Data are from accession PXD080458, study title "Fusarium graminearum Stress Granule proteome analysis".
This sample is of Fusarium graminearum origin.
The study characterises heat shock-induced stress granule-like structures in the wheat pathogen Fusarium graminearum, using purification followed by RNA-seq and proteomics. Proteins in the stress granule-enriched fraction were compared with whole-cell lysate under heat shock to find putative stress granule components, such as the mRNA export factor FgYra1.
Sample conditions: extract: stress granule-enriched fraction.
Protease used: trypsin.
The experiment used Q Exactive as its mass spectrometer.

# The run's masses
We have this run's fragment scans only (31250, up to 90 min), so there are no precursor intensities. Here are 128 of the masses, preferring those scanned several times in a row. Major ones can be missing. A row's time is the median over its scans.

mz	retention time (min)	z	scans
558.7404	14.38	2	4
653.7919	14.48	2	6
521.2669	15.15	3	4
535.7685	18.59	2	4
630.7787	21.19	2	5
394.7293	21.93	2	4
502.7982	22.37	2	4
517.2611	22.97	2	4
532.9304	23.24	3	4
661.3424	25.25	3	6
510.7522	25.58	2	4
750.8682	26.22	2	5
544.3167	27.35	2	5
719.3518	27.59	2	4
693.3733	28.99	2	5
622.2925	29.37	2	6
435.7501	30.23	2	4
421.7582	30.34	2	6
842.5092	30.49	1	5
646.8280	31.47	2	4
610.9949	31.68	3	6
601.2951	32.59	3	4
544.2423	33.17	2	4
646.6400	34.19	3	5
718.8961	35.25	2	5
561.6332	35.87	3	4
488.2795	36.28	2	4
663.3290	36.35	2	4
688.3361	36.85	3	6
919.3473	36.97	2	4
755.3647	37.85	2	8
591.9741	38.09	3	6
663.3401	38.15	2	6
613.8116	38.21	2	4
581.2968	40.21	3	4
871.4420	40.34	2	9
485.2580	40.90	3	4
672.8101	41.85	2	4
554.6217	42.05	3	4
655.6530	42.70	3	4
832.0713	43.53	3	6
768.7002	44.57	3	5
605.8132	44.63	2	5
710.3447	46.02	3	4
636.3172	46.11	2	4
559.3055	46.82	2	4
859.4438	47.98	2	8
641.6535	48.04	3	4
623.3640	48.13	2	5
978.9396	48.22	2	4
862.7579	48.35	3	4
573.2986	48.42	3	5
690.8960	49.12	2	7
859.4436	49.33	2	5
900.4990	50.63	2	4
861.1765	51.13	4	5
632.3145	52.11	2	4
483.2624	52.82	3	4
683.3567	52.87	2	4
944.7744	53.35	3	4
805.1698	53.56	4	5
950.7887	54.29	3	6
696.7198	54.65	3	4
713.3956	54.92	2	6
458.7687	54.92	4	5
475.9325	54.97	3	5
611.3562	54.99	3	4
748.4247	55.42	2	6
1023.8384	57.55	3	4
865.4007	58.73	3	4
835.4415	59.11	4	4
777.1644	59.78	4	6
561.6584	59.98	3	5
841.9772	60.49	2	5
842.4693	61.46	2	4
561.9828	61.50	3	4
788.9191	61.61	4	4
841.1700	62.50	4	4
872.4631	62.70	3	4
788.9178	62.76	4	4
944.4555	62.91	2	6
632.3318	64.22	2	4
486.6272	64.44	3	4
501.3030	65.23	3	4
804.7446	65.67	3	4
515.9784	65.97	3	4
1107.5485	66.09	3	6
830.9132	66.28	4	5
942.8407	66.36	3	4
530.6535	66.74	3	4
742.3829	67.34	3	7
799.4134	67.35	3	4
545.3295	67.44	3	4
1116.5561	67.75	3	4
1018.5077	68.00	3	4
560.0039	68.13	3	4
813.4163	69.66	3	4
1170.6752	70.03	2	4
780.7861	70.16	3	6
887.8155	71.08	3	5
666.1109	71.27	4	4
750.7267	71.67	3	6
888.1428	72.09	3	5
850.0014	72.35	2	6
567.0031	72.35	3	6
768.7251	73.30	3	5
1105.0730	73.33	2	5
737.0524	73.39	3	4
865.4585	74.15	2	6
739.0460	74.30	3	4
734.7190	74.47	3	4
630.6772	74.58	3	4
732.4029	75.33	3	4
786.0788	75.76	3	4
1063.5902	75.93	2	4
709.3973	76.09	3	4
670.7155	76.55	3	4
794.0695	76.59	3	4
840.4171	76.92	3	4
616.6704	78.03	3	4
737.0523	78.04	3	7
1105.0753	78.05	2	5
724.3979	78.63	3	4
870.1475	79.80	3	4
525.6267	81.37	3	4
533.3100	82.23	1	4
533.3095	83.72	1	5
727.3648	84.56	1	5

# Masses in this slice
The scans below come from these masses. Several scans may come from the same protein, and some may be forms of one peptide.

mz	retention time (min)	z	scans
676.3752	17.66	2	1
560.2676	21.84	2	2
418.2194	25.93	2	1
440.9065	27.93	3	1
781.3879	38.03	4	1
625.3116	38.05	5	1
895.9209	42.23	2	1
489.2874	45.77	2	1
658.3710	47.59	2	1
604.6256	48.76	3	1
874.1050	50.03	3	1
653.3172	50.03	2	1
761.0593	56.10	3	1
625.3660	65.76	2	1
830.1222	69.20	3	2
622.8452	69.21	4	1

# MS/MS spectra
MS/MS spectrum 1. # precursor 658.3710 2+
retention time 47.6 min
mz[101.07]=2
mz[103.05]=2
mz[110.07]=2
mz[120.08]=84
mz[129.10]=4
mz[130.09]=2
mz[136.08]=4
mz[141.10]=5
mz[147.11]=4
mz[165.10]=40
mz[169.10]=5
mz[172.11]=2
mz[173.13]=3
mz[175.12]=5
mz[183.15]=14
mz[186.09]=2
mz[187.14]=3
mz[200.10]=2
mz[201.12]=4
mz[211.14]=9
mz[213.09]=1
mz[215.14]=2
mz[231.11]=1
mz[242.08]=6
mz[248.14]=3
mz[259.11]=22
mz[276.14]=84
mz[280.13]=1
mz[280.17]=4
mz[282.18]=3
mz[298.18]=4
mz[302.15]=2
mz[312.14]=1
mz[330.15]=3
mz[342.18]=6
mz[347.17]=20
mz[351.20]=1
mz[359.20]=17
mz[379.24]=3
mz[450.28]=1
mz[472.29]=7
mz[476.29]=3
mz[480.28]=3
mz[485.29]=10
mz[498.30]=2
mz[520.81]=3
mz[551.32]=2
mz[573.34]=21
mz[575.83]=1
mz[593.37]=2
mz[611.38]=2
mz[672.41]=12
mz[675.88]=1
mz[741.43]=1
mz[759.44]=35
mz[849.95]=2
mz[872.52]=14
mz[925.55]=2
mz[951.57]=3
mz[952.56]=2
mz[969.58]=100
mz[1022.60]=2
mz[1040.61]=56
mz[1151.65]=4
What each peak is:
m/z 175.12: y1 +R
m/z 359.20: y3 +PS
m/z 472.29: y4 +L
m/z 573.34: y5 +T
m/z 672.41: y6 +V
m/z 759.44: y7 +S
m/z 872.52: y8 +L
m/z 969.58: y9 +P
m/z 485.29: y9²⁺
m/z 1040.61: y10 +A
m/z 520.81: y10²⁺
m/z 276.14: b2 +FQ
m/z 347.17: b3 +A
m/z 342.18: y3-NH3
m/z 741.43: y7-H2O
m/z 951.57: y9-H2O
m/z 952.56: y9-NH3
m/z 476.29: y9-H2O²⁺
m/z 1022.60: y10-H2O
m/z 1151.65: y11-NH3
m/z 575.83: y11-H2O²⁺
m/z 259.11: b2-NH3
m/z 330.15: b3-NH3
m/z 248.14: a2
m/z 141.10: internal AP-CO
m/z 169.10: internal AP
m/z 172.11: internal QA-CO
m/z 173.13: internal LS-CO
m/z 183.15: internal PL-CO
m/z 187.14: internal TL-CO
m/z 200.10: internal QA
m/z 201.12: internal LS
m/z 211.14: internal PL
m/z 215.14: internal TL
m/z 280.17: internal PLS-H2O
m/z 282.18: internal APL
m/z 298.18: internal PLS
m/z 498.30: internal PLSVT
m/z 611.38: internal PLSVTL
m/z 101.07: imm Q
m/z 120.08: imm F
Candidate sequences:
1) FQAPLSVTLPSR: firm, 99%

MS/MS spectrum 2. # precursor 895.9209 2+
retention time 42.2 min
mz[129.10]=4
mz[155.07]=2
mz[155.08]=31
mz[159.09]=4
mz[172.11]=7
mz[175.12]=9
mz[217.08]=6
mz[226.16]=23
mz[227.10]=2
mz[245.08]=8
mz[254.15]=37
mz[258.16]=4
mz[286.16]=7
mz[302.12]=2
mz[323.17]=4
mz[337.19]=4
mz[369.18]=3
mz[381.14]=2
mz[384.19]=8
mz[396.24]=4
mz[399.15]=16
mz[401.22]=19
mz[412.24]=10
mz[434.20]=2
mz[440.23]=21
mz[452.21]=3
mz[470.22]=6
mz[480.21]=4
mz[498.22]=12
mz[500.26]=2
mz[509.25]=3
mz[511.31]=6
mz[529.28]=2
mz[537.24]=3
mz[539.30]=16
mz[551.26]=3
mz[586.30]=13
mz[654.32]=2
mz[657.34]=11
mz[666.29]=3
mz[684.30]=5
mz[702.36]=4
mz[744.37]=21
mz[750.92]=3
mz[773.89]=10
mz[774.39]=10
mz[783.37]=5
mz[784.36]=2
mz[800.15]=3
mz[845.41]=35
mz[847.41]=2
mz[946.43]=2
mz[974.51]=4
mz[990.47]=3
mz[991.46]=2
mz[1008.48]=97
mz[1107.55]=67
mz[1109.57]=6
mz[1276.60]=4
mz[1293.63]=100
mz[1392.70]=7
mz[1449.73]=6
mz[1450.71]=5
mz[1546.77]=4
What each peak is:
m/z 175.12: y1 +R
m/z 401.22: y3 +PE
m/z 529.28: y4 +Q
m/z 586.30: y5 +G
m/z 657.34: y6 +A
m/z 744.37: y7 +S
m/z 845.41: y8 +T
m/z 1008.48: y9 +Y
m/z 1107.55: y10 +V
m/z 1293.63: y11 +W
m/z 1392.70: y12 +V
m/z 1449.73: y13 +G
m/z 1546.77: y14 +P
m/z 773.89: y14²⁺
m/z 245.08: b2 +DE
m/z 399.15: b4 +PG
m/z 498.22: b5 +V
m/z 684.30: b6 +W
m/z 783.37: b7 +V
m/z 946.43: b8 +Y
m/z 286.16: y2-H2O
m/z 384.19: y3-NH3
m/z 990.47: y9-H2O
m/z 1276.60: y11-NH3
m/z 381.14: b4-H2O
m/z 480.21: b5-H2O
m/z 666.29: b6-H2O
m/z 217.08: a2
m/z 470.22: a5
m/z 155.08: internal PG
m/z 227.10: internal EP
m/z 254.15: internal PGV
m/z 440.23: internal PGVW
m/z 539.30: internal PGVWV
m/z 702.36: internal PGVWVY
m/z 159.09: imm W
m/z 774.39: y14²⁺ M+1
Candidate sequences:
1) DEPGVWVYTSAGQPER: firm, 99%

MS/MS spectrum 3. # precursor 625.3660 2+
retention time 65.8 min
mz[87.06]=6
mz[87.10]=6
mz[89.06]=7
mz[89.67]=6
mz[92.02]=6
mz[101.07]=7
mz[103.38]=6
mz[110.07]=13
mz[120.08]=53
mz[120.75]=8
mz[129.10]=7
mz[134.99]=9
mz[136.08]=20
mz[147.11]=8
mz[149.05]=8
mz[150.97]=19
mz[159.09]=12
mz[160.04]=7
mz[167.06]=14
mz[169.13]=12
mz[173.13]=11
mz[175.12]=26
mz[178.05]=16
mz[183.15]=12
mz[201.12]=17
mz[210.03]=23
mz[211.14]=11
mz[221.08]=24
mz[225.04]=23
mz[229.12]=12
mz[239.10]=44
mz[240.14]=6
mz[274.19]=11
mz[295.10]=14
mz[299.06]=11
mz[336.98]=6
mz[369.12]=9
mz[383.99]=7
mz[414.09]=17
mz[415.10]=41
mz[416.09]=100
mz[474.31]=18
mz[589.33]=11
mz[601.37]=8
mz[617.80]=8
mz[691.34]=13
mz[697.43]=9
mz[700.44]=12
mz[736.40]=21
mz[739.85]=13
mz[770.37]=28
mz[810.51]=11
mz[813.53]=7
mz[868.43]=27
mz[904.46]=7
What each peak is: none made
Candidate sequences: no confident match

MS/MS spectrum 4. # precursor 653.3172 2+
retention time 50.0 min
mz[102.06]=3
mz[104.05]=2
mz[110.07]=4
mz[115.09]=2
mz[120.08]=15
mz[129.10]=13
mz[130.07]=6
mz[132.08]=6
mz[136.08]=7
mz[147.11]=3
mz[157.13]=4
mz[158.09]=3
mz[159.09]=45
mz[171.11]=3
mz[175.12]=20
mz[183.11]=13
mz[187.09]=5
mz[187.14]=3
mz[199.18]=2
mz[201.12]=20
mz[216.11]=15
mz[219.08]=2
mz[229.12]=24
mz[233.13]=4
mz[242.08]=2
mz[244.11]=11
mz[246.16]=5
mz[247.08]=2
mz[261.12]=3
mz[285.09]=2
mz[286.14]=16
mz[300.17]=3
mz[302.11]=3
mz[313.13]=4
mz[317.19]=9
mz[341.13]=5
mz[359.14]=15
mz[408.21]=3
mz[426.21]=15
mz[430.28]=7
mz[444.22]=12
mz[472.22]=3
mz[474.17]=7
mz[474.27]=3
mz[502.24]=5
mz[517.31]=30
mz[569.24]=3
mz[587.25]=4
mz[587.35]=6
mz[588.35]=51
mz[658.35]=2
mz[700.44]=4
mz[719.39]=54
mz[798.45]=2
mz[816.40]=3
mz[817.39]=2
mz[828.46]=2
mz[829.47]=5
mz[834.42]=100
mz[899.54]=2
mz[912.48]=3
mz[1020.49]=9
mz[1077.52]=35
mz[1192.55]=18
What each peak is:
m/z 175.12: y1 +R
m/z 246.16: y2 +A
m/z 317.19: y3 +A
m/z 430.28: y4 +L
m/z 517.31: y5 +S
m/z 588.35: y6 +A
m/z 719.39: y7 +M
m/z 834.42: y8 +D
m/z 1020.49: y9 +W
m/z 1077.52: y10 +G
m/z 1192.55: y11 +D
m/z 229.12: b2 +LD
m/z 286.14: b3 +G
m/z 472.22: b4 +W
m/z 587.25: b5 +D
m/z 158.09: y1-NH3
m/z 300.17: y3-NH3
m/z 816.40: y8-H2O
m/z 817.39: y8-NH3
m/z 502.24: y9-NH3²⁺
m/z 569.24: b5-H2O
m/z 201.12: a2
m/z 444.22: a4
m/z 216.11: internal GW-CO
m/z 219.08: internal DM-CO
m/z 244.11: internal GW
m/z 247.08: internal DM
m/z 302.11: internal WD
m/z 359.14: internal DGW
m/z 474.17: internal DGWD
m/z 104.05: imm M
m/z 159.09: imm W
Candidate sequences:
1) LDGWDMASLAAR: firm, 99%
Likely also present: RIEVIADDESEIIEAVR [z=3] - y4 474.27, y5 587.35, y6 700.44, b8 912.48

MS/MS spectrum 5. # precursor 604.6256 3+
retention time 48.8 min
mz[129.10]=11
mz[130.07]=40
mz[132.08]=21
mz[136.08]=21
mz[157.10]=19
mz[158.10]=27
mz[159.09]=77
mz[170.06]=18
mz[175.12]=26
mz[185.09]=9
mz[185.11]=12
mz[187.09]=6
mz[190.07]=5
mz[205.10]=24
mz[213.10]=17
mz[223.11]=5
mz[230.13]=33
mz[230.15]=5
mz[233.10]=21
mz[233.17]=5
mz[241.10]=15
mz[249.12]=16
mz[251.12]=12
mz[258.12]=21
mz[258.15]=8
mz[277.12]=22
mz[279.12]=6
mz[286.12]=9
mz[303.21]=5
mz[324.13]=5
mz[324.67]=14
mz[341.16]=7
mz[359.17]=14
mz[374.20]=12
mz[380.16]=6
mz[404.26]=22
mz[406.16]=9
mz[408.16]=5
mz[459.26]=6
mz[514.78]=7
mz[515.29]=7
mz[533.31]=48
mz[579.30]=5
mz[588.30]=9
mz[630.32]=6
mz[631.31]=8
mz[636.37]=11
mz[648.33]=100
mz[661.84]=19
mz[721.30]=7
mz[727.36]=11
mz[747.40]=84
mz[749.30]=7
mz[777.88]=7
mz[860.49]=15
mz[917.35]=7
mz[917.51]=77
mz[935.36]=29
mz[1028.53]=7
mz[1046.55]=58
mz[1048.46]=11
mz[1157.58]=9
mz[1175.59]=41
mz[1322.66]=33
What each peak is:
m/z 175.12: y1 +R
m/z 303.21: y2 +K
m/z 404.26: y3 +T
m/z 533.31: y4 +E
m/z 648.33: y5 +D
m/z 324.67: y5²⁺
m/z 747.40: y6 +V
m/z 374.20: y6²⁺
m/z 860.49: y7 +L
m/z 917.51: y8 +G
m/z 459.26: y8²⁺
m/z 1046.55: y9 +E
m/z 1175.59: y10 +E
m/z 588.30: y10²⁺
m/z 1322.66: y11 +F
m/z 661.84: y11²⁺
m/z 727.36: y12²⁺ +M
m/z 777.88: y13²⁺ +T
m/z 258.12: b2 +WA
m/z 359.17: b3 +T
m/z 515.29: y4-H2O
m/z 258.15: y4-H2O²⁺
m/z 630.32: y5-H2O
m/z 631.31: y5-NH3
m/z 1028.53: y9-H2O
m/z 514.78: y9-H2O²⁺
m/z 1157.58: y10-H2O
m/z 579.30: y10-H2O²⁺
m/z 341.16: b3-H2O
m/z 230.13: a2
m/z 205.10: internal TM-CO
m/z 230.15: internal TK
m/z 233.10: internal TM
m/z 249.12: internal FE-CO
m/z 251.12: internal MF-CO
m/z 277.12: internal FE
m/z 279.12: internal MF
m/z 380.16: internal TMF
m/z 406.16: internal FEE
m/z 408.16: internal MFE
m/z 159.09: imm W
Candidate sequences:
1) WATMFEEGLVDETKR: firm, 99%

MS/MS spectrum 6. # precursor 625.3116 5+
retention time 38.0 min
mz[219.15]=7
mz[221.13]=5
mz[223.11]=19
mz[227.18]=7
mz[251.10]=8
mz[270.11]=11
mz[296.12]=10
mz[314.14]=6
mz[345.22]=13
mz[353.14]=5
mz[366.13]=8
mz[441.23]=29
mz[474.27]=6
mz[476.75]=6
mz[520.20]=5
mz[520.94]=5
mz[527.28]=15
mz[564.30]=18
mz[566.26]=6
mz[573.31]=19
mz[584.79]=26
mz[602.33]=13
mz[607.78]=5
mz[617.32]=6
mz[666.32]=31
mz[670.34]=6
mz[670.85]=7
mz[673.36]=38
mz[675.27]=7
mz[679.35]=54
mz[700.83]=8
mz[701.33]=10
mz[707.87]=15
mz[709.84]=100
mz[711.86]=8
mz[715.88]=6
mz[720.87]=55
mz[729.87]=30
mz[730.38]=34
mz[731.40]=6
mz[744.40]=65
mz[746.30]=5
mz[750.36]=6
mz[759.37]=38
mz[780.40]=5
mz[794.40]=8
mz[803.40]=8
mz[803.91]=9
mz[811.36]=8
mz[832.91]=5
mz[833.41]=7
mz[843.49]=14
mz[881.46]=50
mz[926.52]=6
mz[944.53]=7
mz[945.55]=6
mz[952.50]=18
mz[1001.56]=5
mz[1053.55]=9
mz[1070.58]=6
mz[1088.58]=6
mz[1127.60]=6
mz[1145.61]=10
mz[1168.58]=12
What each peak is:
m/z 345.22: y3 +GLR
m/z 474.27: y4 +E
m/z 602.33: y5 +Q
m/z 673.36: y6 +A
m/z 744.40: y7 +A
m/z 881.46: y8 +H
m/z 441.23: y8²⁺
m/z 952.50: y9 +A
m/z 476.75: y9²⁺
m/z 1053.55: y10 +T
m/z 527.28: y10²⁺
m/z 1168.58: y11 +D
m/z 584.79: y11²⁺
m/z 666.32: y12²⁺ +Y
m/z 709.84: y13²⁺ +S
m/z 759.37: y14²⁺ +V
m/z 832.91: y15²⁺ +F
m/z 227.18: b2 +LL
m/z 843.49: b7
m/z 944.53: b8 +T
m/z 1001.56: b9 +G
m/z 1088.58: b10 +S
m/z 1145.61: b11 +G
m/z 573.31: b11²⁺
m/z 679.35: b13²⁺ +PD
m/z 729.87: b14²⁺ +T
m/z 803.40: b15²⁺ +F
m/z 700.83: y13-H2O²⁺
m/z 750.36: y14-H2O²⁺
m/z 926.52: b8-H2O
m/z 1070.58: b10-H2O
m/z 1127.60: b11-H2O
m/z 564.30: b11-H2O²⁺
m/z 670.34: b13-H2O²⁺
m/z 720.87: b14-H2O²⁺
m/z 794.40: b15-H2O²⁺
m/z 223.11: internal SY-CO
m/z 251.10: internal SY
m/z 270.11: internal GPD
m/z 296.12: internal PDT-H2O
m/z 314.14: internal PDT
m/z 366.13: internal SYD
m/z 670.85: b13-H2O²⁺ M+1
m/z 701.33: y13-H2O²⁺ M+1
m/z 803.91: b15²⁺ M+1
m/z 833.41: y15²⁺ M+1
Candidate sequences:
1) LLTHQHLTGSGPDTFVSYDTAHAAQEGLR: firm, 99%

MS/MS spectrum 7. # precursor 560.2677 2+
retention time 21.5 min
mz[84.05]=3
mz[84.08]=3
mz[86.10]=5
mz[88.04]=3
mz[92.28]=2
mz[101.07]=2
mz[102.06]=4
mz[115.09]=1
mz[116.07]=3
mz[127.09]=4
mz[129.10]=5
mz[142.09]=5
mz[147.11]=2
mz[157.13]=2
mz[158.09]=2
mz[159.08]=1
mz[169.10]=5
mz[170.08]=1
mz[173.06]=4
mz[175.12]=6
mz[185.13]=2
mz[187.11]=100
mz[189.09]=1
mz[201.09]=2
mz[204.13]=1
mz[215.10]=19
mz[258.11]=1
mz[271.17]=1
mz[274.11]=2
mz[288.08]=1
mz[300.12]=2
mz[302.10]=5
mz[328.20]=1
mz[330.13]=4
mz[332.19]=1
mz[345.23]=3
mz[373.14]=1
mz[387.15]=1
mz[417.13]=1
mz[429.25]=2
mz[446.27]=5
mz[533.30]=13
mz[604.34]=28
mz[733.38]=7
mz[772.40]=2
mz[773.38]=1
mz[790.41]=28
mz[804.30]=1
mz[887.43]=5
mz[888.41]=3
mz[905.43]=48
What each peak is:
m/z 175.12: y1 +R
m/z 345.23: y3 +GL
m/z 446.27: y4 +T
m/z 533.30: y5 +S
m/z 604.34: y6 +A
m/z 733.38: y7 +E
m/z 790.41: y8 +G
m/z 905.43: y9 +D
m/z 215.10: b2 +DV
m/z 330.13: b3 +D
m/z 387.15: b4 +G
m/z 158.09: y1-NH3
m/z 271.17: y2-NH3
m/z 328.20: y3-NH3
m/z 429.25: y4-NH3
m/z 772.40: y8-H2O
m/z 773.38: y8-NH3
m/z 887.43: y9-H2O
m/z 888.41: y9-NH3
m/z 88.04: a1
m/z 187.11: a2
m/z 159.08: internal AS
m/z 173.06: internal DG
m/z 189.09: internal ST
m/z 201.09: internal EA
m/z 258.11: internal GEA
m/z 302.10: internal DGE
m/z 373.14: internal DGEA
m/z 84.05: imm E-H2O
m/z 86.10: imm L/I
m/z 102.06: imm E
Candidate sequences:
1) DVDGEASTGLR: firm, 99%

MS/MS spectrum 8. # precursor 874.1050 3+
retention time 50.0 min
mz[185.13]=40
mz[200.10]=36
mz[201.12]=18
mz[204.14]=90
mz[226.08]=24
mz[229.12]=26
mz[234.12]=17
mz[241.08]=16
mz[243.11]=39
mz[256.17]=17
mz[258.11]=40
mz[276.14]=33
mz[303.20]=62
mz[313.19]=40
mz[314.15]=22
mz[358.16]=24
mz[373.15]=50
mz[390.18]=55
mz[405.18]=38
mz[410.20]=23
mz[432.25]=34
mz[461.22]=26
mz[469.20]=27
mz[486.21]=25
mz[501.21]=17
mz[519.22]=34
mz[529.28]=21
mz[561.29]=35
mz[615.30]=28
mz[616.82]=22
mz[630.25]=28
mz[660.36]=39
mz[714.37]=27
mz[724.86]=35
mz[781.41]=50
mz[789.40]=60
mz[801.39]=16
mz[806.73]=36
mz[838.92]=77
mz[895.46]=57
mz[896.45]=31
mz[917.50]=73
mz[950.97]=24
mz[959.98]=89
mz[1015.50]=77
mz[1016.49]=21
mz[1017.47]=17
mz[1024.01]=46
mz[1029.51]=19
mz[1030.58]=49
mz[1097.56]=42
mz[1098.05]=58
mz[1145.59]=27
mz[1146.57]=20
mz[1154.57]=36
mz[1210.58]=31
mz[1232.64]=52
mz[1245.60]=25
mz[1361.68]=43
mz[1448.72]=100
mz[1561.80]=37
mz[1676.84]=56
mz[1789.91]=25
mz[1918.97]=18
What each peak is:
m/z 204.14: y2 +GK
m/z 303.20: y3 +V
m/z 432.25: y4 +E
m/z 561.29: y5 +E
m/z 660.36: y6 +V
m/z 789.40: y7 +E
m/z 917.50: y8 +K
m/z 1030.58: y9 +I
m/z 1145.59: y10 +D
m/z 1232.64: y11 +S
m/z 616.82: y11²⁺
m/z 1361.68: y12 +E
m/z 1448.72: y13 +S
m/z 724.86: y13²⁺
m/z 1561.80: y14 +L
m/z 781.41: y14²⁺
m/z 1676.84: y15 +D
m/z 838.92: y15²⁺
m/z 1789.91: y16 +I
m/z 895.46: y16²⁺
m/z 1918.97: y17 +E
m/z 959.98: y17²⁺
m/z 1024.01: y18²⁺ +Q
m/z 1097.56: y19²⁺ +F
m/z 1154.57: y20²⁺ +N
m/z 185.13: b2 +IA
m/z 313.19: b3 +Q
m/z 950.97: y17-H2O²⁺
m/z 1015.50: y18-NH3²⁺
m/z 1245.60: y22-NH3²⁺
m/z 410.20: b4-NH3
m/z 200.10: internal AQ
m/z 201.12: internal LS
m/z 229.12: internal ID
m/z 243.11: internal QN
m/z 258.11: internal QE
m/z 276.14: internal FQ
m/z 314.15: internal AQN
m/z 358.16: internal EID
m/z 390.18: internal QNF
m/z 405.18: internal FQE
m/z 461.22: internal AQNF
m/z 519.22: internal NFQE
Candidate sequences:
1) IAQNFQEIDLSESDIKEVEEVGK: firm, 99%

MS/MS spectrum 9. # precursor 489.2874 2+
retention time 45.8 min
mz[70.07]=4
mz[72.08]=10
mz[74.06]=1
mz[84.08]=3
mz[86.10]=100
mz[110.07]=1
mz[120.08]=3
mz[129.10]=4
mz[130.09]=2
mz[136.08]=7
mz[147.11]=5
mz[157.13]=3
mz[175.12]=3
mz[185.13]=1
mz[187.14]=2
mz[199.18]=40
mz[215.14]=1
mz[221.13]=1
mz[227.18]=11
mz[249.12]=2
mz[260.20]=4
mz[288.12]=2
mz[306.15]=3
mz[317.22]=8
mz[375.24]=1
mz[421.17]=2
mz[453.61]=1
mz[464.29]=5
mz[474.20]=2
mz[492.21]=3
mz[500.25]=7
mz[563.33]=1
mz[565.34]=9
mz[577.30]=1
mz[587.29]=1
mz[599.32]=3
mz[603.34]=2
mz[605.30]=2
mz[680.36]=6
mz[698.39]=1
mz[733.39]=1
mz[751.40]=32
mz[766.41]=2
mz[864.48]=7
What each peak is:
m/z 147.11: y1 +K
m/z 260.20: y2 +L
m/z 317.22: y3 +G
m/z 464.29: y4 +F
m/z 565.34: y5 +T
m/z 680.36: y6 +D
m/z 751.40: y7 +A
m/z 864.48: y8 +L
m/z 227.18: b2 +LL
m/z 129.10: y1-H2O
m/z 130.09: y1-NH3
m/z 733.39: y7-H2O
m/z 199.18: a2
m/z 157.13: internal LA-CO
m/z 185.13: internal LA
m/z 221.13: internal TF-CO
m/z 249.12: internal TF
m/z 288.12: internal ADT
m/z 306.15: internal TFG
m/z 421.17: internal DTFG
m/z 74.06: imm T
m/z 84.08: imm K-NH3
m/z 86.10: imm L/I
m/z 120.08: imm F
Candidate sequences:
1) LLADTFGLK: firm, 99%

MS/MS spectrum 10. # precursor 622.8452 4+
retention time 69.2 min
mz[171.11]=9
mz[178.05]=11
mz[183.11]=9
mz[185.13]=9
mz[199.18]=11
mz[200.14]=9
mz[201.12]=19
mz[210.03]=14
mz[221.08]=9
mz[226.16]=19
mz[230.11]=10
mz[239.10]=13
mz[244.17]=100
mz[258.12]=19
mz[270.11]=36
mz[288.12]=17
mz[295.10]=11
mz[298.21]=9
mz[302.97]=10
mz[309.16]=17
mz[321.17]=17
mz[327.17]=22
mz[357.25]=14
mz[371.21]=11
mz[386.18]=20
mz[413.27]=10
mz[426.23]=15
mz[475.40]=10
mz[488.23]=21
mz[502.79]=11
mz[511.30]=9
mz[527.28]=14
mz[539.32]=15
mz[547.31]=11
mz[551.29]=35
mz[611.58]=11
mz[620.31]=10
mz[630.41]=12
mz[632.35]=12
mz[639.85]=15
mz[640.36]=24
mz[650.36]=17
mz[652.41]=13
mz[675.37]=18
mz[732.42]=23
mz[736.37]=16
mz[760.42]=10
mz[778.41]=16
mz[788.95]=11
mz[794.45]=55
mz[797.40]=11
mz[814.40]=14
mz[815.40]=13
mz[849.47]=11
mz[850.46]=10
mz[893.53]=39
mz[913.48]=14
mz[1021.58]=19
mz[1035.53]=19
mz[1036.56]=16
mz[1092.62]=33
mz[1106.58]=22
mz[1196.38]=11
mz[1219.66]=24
What each peak is:
m/z 244.17: y2 +PK
m/z 357.25: y3 +I
m/z 794.45: y8
m/z 893.53: y9 +V
m/z 1021.58: y10 +Q
m/z 511.30: y10²⁺
m/z 1092.62: y11 +A
m/z 639.85: y12²⁺ +W
m/z 675.37: y13²⁺ +A
m/z 288.12: b3 +GTE
m/z 488.23: b5 +VT
m/z 814.40: b8 +PTQ
m/z 913.48: b9 +V
m/z 226.16: y2-H2O
m/z 502.79: y10-NH3²⁺
m/z 270.11: b3-H2O
m/z 309.16: internal PTQ-H2O
m/z 327.17: internal PTQ
m/z 371.21: internal LAW
m/z 386.18: internal WAQ
m/z 426.23: internal PTQV
m/z 539.32: internal PTQVL
m/z 652.41: internal PTQVLL
Candidate sequences:
1) GTEVTPTQVLLAWAQVGGHSVIPK: firm, 99%

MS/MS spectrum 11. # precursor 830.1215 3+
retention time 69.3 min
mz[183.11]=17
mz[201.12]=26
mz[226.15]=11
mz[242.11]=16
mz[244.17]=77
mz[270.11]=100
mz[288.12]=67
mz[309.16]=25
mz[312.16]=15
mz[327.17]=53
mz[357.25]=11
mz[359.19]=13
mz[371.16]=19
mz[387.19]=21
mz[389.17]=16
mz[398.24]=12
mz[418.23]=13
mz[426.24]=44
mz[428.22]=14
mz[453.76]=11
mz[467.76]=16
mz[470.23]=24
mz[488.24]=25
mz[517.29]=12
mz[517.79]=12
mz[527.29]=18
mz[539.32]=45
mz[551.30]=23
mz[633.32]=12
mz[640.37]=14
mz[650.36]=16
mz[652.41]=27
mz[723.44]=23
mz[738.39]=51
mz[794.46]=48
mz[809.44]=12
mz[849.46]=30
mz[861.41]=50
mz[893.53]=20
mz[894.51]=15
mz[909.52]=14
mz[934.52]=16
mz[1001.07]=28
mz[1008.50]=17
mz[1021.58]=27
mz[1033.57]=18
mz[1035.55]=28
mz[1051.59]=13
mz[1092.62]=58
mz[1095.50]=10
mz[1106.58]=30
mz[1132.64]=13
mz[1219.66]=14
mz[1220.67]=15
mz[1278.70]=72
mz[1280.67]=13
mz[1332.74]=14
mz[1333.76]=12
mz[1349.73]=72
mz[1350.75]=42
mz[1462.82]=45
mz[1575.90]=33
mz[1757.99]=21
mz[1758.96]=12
Same neutral mass as scan 10, in a different charge state and at about the same time. The peaks in common include that scan's b3, b5, y2, y3, y8, y9, y10 and y11.
What each peak is:
m/z 244.17: y2 +PK
m/z 357.25: y3 +I
m/z 794.46: y8
m/z 893.53: y9 +V
m/z 1021.58: y10 +Q
m/z 1092.62: y11 +A
m/z 1278.70: y12 +W
m/z 1349.73: y13 +A
m/z 1462.82: y14 +L
m/z 1575.90: y15 +L
m/z 1001.07: y19²⁺
m/z 1051.59: y20²⁺ +T
m/z 288.12: b3 +GTE
m/z 387.19: b4 +V
m/z 488.24: b5 +T
m/z 226.15: y2-H2O
m/z 270.11: b3-H2O
m/z 470.23: b5-H2O
m/z 359.19: a4
m/z 183.11: internal VT-H2O
m/z 201.12: internal VT
m/z 309.16: internal PTQ-H2O
m/z 327.17: internal PTQ
m/z 426.24: internal PTQV
m/z 428.22: internal TPTQ
m/z 539.32: internal PTQVL
m/z 652.41: internal PTQVLL
Candidate sequences:
1) GTEVTPTQVLLAWAQVGGHSVIPK: firm, 99%

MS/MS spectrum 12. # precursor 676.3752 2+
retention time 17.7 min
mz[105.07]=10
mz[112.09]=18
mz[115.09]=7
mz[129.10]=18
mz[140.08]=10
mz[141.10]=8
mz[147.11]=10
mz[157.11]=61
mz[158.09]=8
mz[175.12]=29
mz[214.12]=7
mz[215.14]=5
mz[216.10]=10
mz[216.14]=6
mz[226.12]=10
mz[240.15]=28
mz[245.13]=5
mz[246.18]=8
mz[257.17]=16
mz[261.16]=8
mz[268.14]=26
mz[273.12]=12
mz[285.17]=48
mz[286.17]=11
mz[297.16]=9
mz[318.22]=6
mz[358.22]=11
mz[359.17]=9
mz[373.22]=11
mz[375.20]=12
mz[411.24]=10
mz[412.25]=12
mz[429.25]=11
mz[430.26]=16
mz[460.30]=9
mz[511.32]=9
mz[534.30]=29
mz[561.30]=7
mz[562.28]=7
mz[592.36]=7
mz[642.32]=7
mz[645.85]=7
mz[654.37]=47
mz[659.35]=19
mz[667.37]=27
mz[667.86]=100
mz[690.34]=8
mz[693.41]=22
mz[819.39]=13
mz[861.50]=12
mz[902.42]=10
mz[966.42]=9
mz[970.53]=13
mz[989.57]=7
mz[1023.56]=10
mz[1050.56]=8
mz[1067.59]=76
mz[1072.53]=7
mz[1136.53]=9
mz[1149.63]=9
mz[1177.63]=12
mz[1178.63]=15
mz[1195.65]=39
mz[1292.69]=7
What each peak is:
m/z 175.12: y1 +R
m/z 659.35: y6
m/z 970.53: y9 +PLT
m/z 1067.59: y10 +P
m/z 534.30: y10²⁺
m/z 1195.65: y11 +Q
m/z 285.17: b2 +RQ
m/z 592.36: b5 +PPL
m/z 693.41: b6 +T
m/z 861.50: b8 +PA
m/z 989.57: b9 +Q
m/z 1177.63: b11 +TS
m/z 157.11: y1-H2O
m/z 158.09: y1-NH3
m/z 245.13: y2-NH3
m/z 642.32: y6-NH3
m/z 1050.56: y10-NH3
m/z 1178.63: y11-NH3
m/z 268.14: b2-NH3
m/z 257.17: a2
m/z 667.37: p-H2O²⁺
m/z 667.86: p-NH3²⁺
m/z 215.14: internal LT
m/z 226.12: internal QP
m/z 297.16: internal PAQ
m/z 112.09: imm R-NH3
Candidate sequences:
1) RQPPLTPAQTSR: firm, 99%

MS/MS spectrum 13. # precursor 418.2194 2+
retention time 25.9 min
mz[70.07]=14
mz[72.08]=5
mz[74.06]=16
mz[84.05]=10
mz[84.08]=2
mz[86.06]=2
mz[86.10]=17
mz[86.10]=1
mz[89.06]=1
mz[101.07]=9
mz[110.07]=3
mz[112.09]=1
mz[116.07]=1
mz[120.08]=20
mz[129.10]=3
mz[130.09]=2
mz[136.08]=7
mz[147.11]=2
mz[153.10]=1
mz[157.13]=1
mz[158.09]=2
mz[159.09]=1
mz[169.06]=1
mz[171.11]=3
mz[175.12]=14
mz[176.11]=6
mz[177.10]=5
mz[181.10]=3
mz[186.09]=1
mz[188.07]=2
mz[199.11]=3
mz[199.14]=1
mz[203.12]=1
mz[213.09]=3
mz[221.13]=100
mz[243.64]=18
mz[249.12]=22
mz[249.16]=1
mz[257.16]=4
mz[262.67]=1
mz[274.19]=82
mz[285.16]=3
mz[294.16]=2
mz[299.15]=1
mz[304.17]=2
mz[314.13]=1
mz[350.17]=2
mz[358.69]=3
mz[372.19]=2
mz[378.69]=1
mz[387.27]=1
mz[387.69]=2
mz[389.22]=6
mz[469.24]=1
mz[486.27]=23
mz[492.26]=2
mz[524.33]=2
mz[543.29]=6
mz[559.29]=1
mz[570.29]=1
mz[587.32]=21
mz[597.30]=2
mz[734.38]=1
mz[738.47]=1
What each peak is:
m/z 175.12: y1 +R
m/z 274.19: y2 +V
m/z 389.22: y3 +D
m/z 486.27: y4 +P
m/z 243.64: y4²⁺
m/z 587.32: y5 +T
m/z 294.16: y5²⁺
m/z 734.38: y6 +F
m/z 249.12: b2 +TF
m/z 350.17: b3 +T
m/z 158.09: y1-NH3
m/z 257.16: y2-NH3
m/z 372.19: y3-NH3
m/z 469.24: y4-NH3
m/z 570.29: y5-NH3
m/z 285.16: y5-H2O²⁺
m/z 358.69: y6-H2O²⁺
m/z 74.06: a1
m/z 221.13: a2
m/z 171.11: internal TP-CO
m/z 181.10: internal TP-H2O
m/z 199.11: internal TP
m/z 213.09: internal PD
m/z 314.13: internal TPD
m/z 70.07: imm P
m/z 72.08: imm V
m/z 112.09: imm R-NH3
m/z 120.08: imm F
Candidate sequences:
1) TFTPDVR: firm, 99%

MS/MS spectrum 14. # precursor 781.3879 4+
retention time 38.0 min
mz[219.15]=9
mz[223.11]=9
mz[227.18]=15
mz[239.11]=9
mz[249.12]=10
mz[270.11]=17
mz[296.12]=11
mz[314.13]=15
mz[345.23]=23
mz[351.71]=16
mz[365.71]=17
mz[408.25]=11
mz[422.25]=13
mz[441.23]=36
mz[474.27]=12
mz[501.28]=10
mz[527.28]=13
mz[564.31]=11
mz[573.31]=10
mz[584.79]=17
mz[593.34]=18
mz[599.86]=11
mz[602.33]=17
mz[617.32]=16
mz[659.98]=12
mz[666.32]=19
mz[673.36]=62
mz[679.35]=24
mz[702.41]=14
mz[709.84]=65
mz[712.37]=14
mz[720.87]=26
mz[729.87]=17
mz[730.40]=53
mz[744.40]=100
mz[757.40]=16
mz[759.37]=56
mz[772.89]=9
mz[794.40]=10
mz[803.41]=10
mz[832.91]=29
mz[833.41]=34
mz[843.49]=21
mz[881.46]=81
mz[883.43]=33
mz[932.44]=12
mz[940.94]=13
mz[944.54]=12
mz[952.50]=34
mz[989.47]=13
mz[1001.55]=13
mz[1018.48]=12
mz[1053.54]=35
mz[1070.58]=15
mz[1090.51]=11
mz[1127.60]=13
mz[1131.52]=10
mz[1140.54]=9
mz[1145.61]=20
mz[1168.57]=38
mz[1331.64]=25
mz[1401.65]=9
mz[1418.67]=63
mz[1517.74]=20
Same neutral mass as scan 6, in a different charge state and at about the same time. The peaks in common include scan 6's y10, y10²⁺, y11, y11²⁺, y12²⁺, y13²⁺, y14²⁺ and y15²⁺.
What each peak is:
m/z 345.23: y3 +GLR
m/z 474.27: y4 +E
m/z 602.33: y5 +Q
m/z 673.36: y6 +A
m/z 744.40: y7 +A
m/z 881.46: y8 +H
m/z 441.23: y8²⁺
m/z 952.50: y9 +A
m/z 1053.54: y10 +T
m/z 527.28: y10²⁺
m/z 1168.57: y11 +D
m/z 584.79: y11²⁺
m/z 1331.64: y12 +Y
m/z 666.32: y12²⁺
m/z 1418.67: y13 +S
m/z 709.84: y13²⁺
m/z 1517.74: y14 +V
m/z 759.37: y14²⁺
m/z 832.91: y15²⁺ +F
m/z 883.43: y16²⁺ +T
m/z 940.94: y17²⁺ +D
m/z 989.47: y18²⁺ +P
m/z 659.98: y18³⁺
m/z 1140.54: y22²⁺
m/z 932.44: y26³⁺
m/z 227.18: b2 +LL
m/z 593.34: b5 +THQ
m/z 730.40: b6 +H
m/z 365.71: b6²⁺
m/z 843.49: b7 +L
m/z 422.25: b7²⁺
m/z 944.54: b8 +T
m/z 1001.55: b9 +G
m/z 501.28: b9²⁺
m/z 1145.61: b11 +SG
m/z 573.31: b11²⁺
m/z 679.35: b13²⁺ +PD
m/z 729.87: b14²⁺ +T
m/z 803.41: b15²⁺ +F
m/z 1401.65: y13-NH3
m/z 1131.52: y22-H2O²⁺
m/z 1070.58: b10-H2O
m/z 1127.60: b11-H2O
m/z 564.31: b11-H2O²⁺
m/z 720.87: b14-H2O²⁺
m/z 794.40: b15-H2O²⁺
m/z 702.41: a6
m/z 239.11: internal TH
m/z 249.12: internal TF
m/z 270.11: internal GPD
m/z 296.12: internal PDT-H2O
m/z 314.13: internal PDT
m/z 833.41: y15²⁺ M+1
Candidate sequences:
1) LLTHQHLTGSGPDTFVSYDTAHAAQEGLR: firm, 99%

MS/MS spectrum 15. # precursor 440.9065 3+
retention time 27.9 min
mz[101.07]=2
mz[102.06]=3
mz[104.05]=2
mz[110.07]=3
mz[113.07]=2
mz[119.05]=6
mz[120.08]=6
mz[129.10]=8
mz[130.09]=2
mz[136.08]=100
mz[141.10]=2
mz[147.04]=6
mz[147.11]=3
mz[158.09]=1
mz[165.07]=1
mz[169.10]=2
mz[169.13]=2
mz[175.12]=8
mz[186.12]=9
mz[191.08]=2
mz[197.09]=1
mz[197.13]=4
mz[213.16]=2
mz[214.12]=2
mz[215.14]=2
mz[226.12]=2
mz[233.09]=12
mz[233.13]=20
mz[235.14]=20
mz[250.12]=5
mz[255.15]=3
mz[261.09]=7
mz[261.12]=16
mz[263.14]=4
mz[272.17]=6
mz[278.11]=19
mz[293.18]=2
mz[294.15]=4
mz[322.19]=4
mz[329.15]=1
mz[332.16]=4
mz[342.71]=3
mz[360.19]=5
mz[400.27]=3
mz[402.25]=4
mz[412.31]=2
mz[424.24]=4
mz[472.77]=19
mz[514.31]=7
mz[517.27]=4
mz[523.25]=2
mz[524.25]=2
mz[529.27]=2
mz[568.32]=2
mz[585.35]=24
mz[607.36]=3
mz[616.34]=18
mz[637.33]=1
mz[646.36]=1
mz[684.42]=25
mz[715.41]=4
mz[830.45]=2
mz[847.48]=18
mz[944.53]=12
What each peak is:
m/z 175.12: y1 +R
m/z 272.17: y2 +P
m/z 400.27: y3 +K
m/z 514.31: y4 +N
m/z 585.35: y5 +A
m/z 293.18: y5²⁺
m/z 684.42: y6 +V
m/z 342.71: y6²⁺
m/z 847.48: y7 +Y
m/z 424.24: y7²⁺
m/z 944.53: y8 +P
m/z 472.77: y8²⁺
m/z 278.11: b2 +YN
m/z 158.09: y1-NH3
m/z 255.15: y2-NH3
m/z 568.32: y5-NH3
m/z 830.45: y7-NH3
m/z 261.09: b2-NH3
m/z 250.12: a2
m/z 169.13: internal VP-CO
m/z 186.12: internal NV-CO
m/z 197.13: internal VP
m/z 214.12: internal NV
m/z 233.13: internal PY-CO
m/z 235.14: internal YV-CO
m/z 261.12: internal PY
m/z 263.14: internal YV
m/z 360.19: internal VPY
m/z 136.08: imm Y
Candidate sequences:
1) YNVPYVANKPR: firm, 99%

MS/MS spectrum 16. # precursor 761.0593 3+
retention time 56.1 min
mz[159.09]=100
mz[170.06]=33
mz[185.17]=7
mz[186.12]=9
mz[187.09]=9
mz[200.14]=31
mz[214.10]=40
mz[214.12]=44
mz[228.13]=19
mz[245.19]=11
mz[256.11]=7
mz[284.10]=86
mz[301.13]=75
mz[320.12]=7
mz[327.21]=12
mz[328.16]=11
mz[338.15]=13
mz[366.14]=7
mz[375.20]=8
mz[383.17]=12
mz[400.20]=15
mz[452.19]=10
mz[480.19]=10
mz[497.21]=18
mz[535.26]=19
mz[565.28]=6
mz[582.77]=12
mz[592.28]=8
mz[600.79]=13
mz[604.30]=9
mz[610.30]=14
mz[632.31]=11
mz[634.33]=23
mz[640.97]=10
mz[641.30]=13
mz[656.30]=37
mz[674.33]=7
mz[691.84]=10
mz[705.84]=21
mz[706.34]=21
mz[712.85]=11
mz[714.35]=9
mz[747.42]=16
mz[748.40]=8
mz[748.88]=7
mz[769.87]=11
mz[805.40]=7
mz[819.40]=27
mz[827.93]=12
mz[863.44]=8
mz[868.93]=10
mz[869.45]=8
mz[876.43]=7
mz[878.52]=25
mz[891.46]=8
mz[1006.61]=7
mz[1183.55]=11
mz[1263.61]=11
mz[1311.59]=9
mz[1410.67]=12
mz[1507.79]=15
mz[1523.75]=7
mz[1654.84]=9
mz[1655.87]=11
What each peak is:
m/z 245.19: y2 +II
m/z 878.52: y8
m/z 1006.61: y9 +K
m/z 1507.79: y14
m/z 1654.84: y15 +F
m/z 827.93: y15²⁺
m/z 301.13: b2 +WN
m/z 400.20: b3 +V
m/z 284.10: b2-NH3
m/z 383.17: b3-NH3
m/z 497.21: b4-NH3
m/z 610.30: b5-NH3
m/z 320.12: internal FGD
m/z 327.21: internal VNI
m/z 328.16: internal NVN
m/z 375.20: internal NIF
m/z 535.26: internal PATHQ
m/z 634.33: internal PATHQV
m/z 159.09: imm W
Candidate sequences:
1) WNVNIFGDEAEKPATHQVII: good, 90%

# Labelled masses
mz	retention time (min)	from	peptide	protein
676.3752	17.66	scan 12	RQPPLTPAQTSR	lipoyl(octanoyl) transferase (A0A4V6J8R2)
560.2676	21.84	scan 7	DVDGEASTGLR	lipoyl(octanoyl) transferase (A0A4V6J8R2)
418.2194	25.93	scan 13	TFTPDVR	lipoyl(octanoyl) transferase (A0A4V6J8R2)
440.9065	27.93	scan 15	YNVPYVANKPR	NADP-dependent oxidoreductase domain-containing protein (A0A2H3GWQ3)
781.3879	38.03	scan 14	LLTHQHLTGSGPDTFVSYDTAHAAQEGLR	lipoyl(octanoyl) transferase (A0A4V6J8R2)
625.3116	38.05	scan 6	LLTHQHLTGSGPDTFVSYDTAHAAQEGLR	lipoyl(octanoyl) transferase (A0A4V6J8R2)
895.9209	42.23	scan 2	DEPGVWVYTSAGQPER	lipoyl(octanoyl) transferase (A0A4V6J8R2)
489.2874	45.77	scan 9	LLADTFGLK	lipoyl(octanoyl) transferase (A0A4V6J8R2)
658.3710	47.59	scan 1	FQAPLSVTLPSR	lipoyl(octanoyl) transferase (A0A4V6J8R2)
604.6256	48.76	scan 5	WATMFEEGLVDETKR	lipoyl(octanoyl) transferase (A0A4V6J8R2)
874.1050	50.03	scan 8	IAQNFQEIDLSESDIKEVEEVGK	NADP-dependent oxidoreductase domain-containing protein (A0A2H3GWQ3)
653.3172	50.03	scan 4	LDGWDMASLAAR	lipoyl(octanoyl) transferase (A0A4V6J8R2)
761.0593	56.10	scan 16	WNVNIFGDEAEKPATHQVII	NADP-dependent oxidoreductase domain-containing protein (A0A2H3GWQ3)
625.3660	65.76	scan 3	not assigned	-
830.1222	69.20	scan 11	GTEVTPTQVLLAWAQVGGHSVIPK	NADP-dependent oxidoreductase domain-containing protein (A0A2H3GWQ3)
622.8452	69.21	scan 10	GTEVTPTQVLLAWAQVGGHSVIPK	NADP-dependent oxidoreductase domain-containing protein (A0A2H3GWQ3)

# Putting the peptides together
- Scans 1, 2, 4, 5, 6, 7, 9, 12, 13 and 14: 9 peptides of lipoyl(octanoyl) transferase (FUG_LOCUS55291, A0A4V6J8R2, Gibberella zeae). These scans cover residues 44-72, 109-132, 140-146, 194-202, 208-223 and 287-324 of its 328 residues.
- Scans 8, 10, 11, 15 and 16: 4 peptides of NADP-dependent oxidoreductase domain-containing protein (FUG_LOCUS211449, A0A2H3GWQ3, Gibberella zeae). These scans cover residues 251-274, 281-303 and 308-338 of its 338 residues.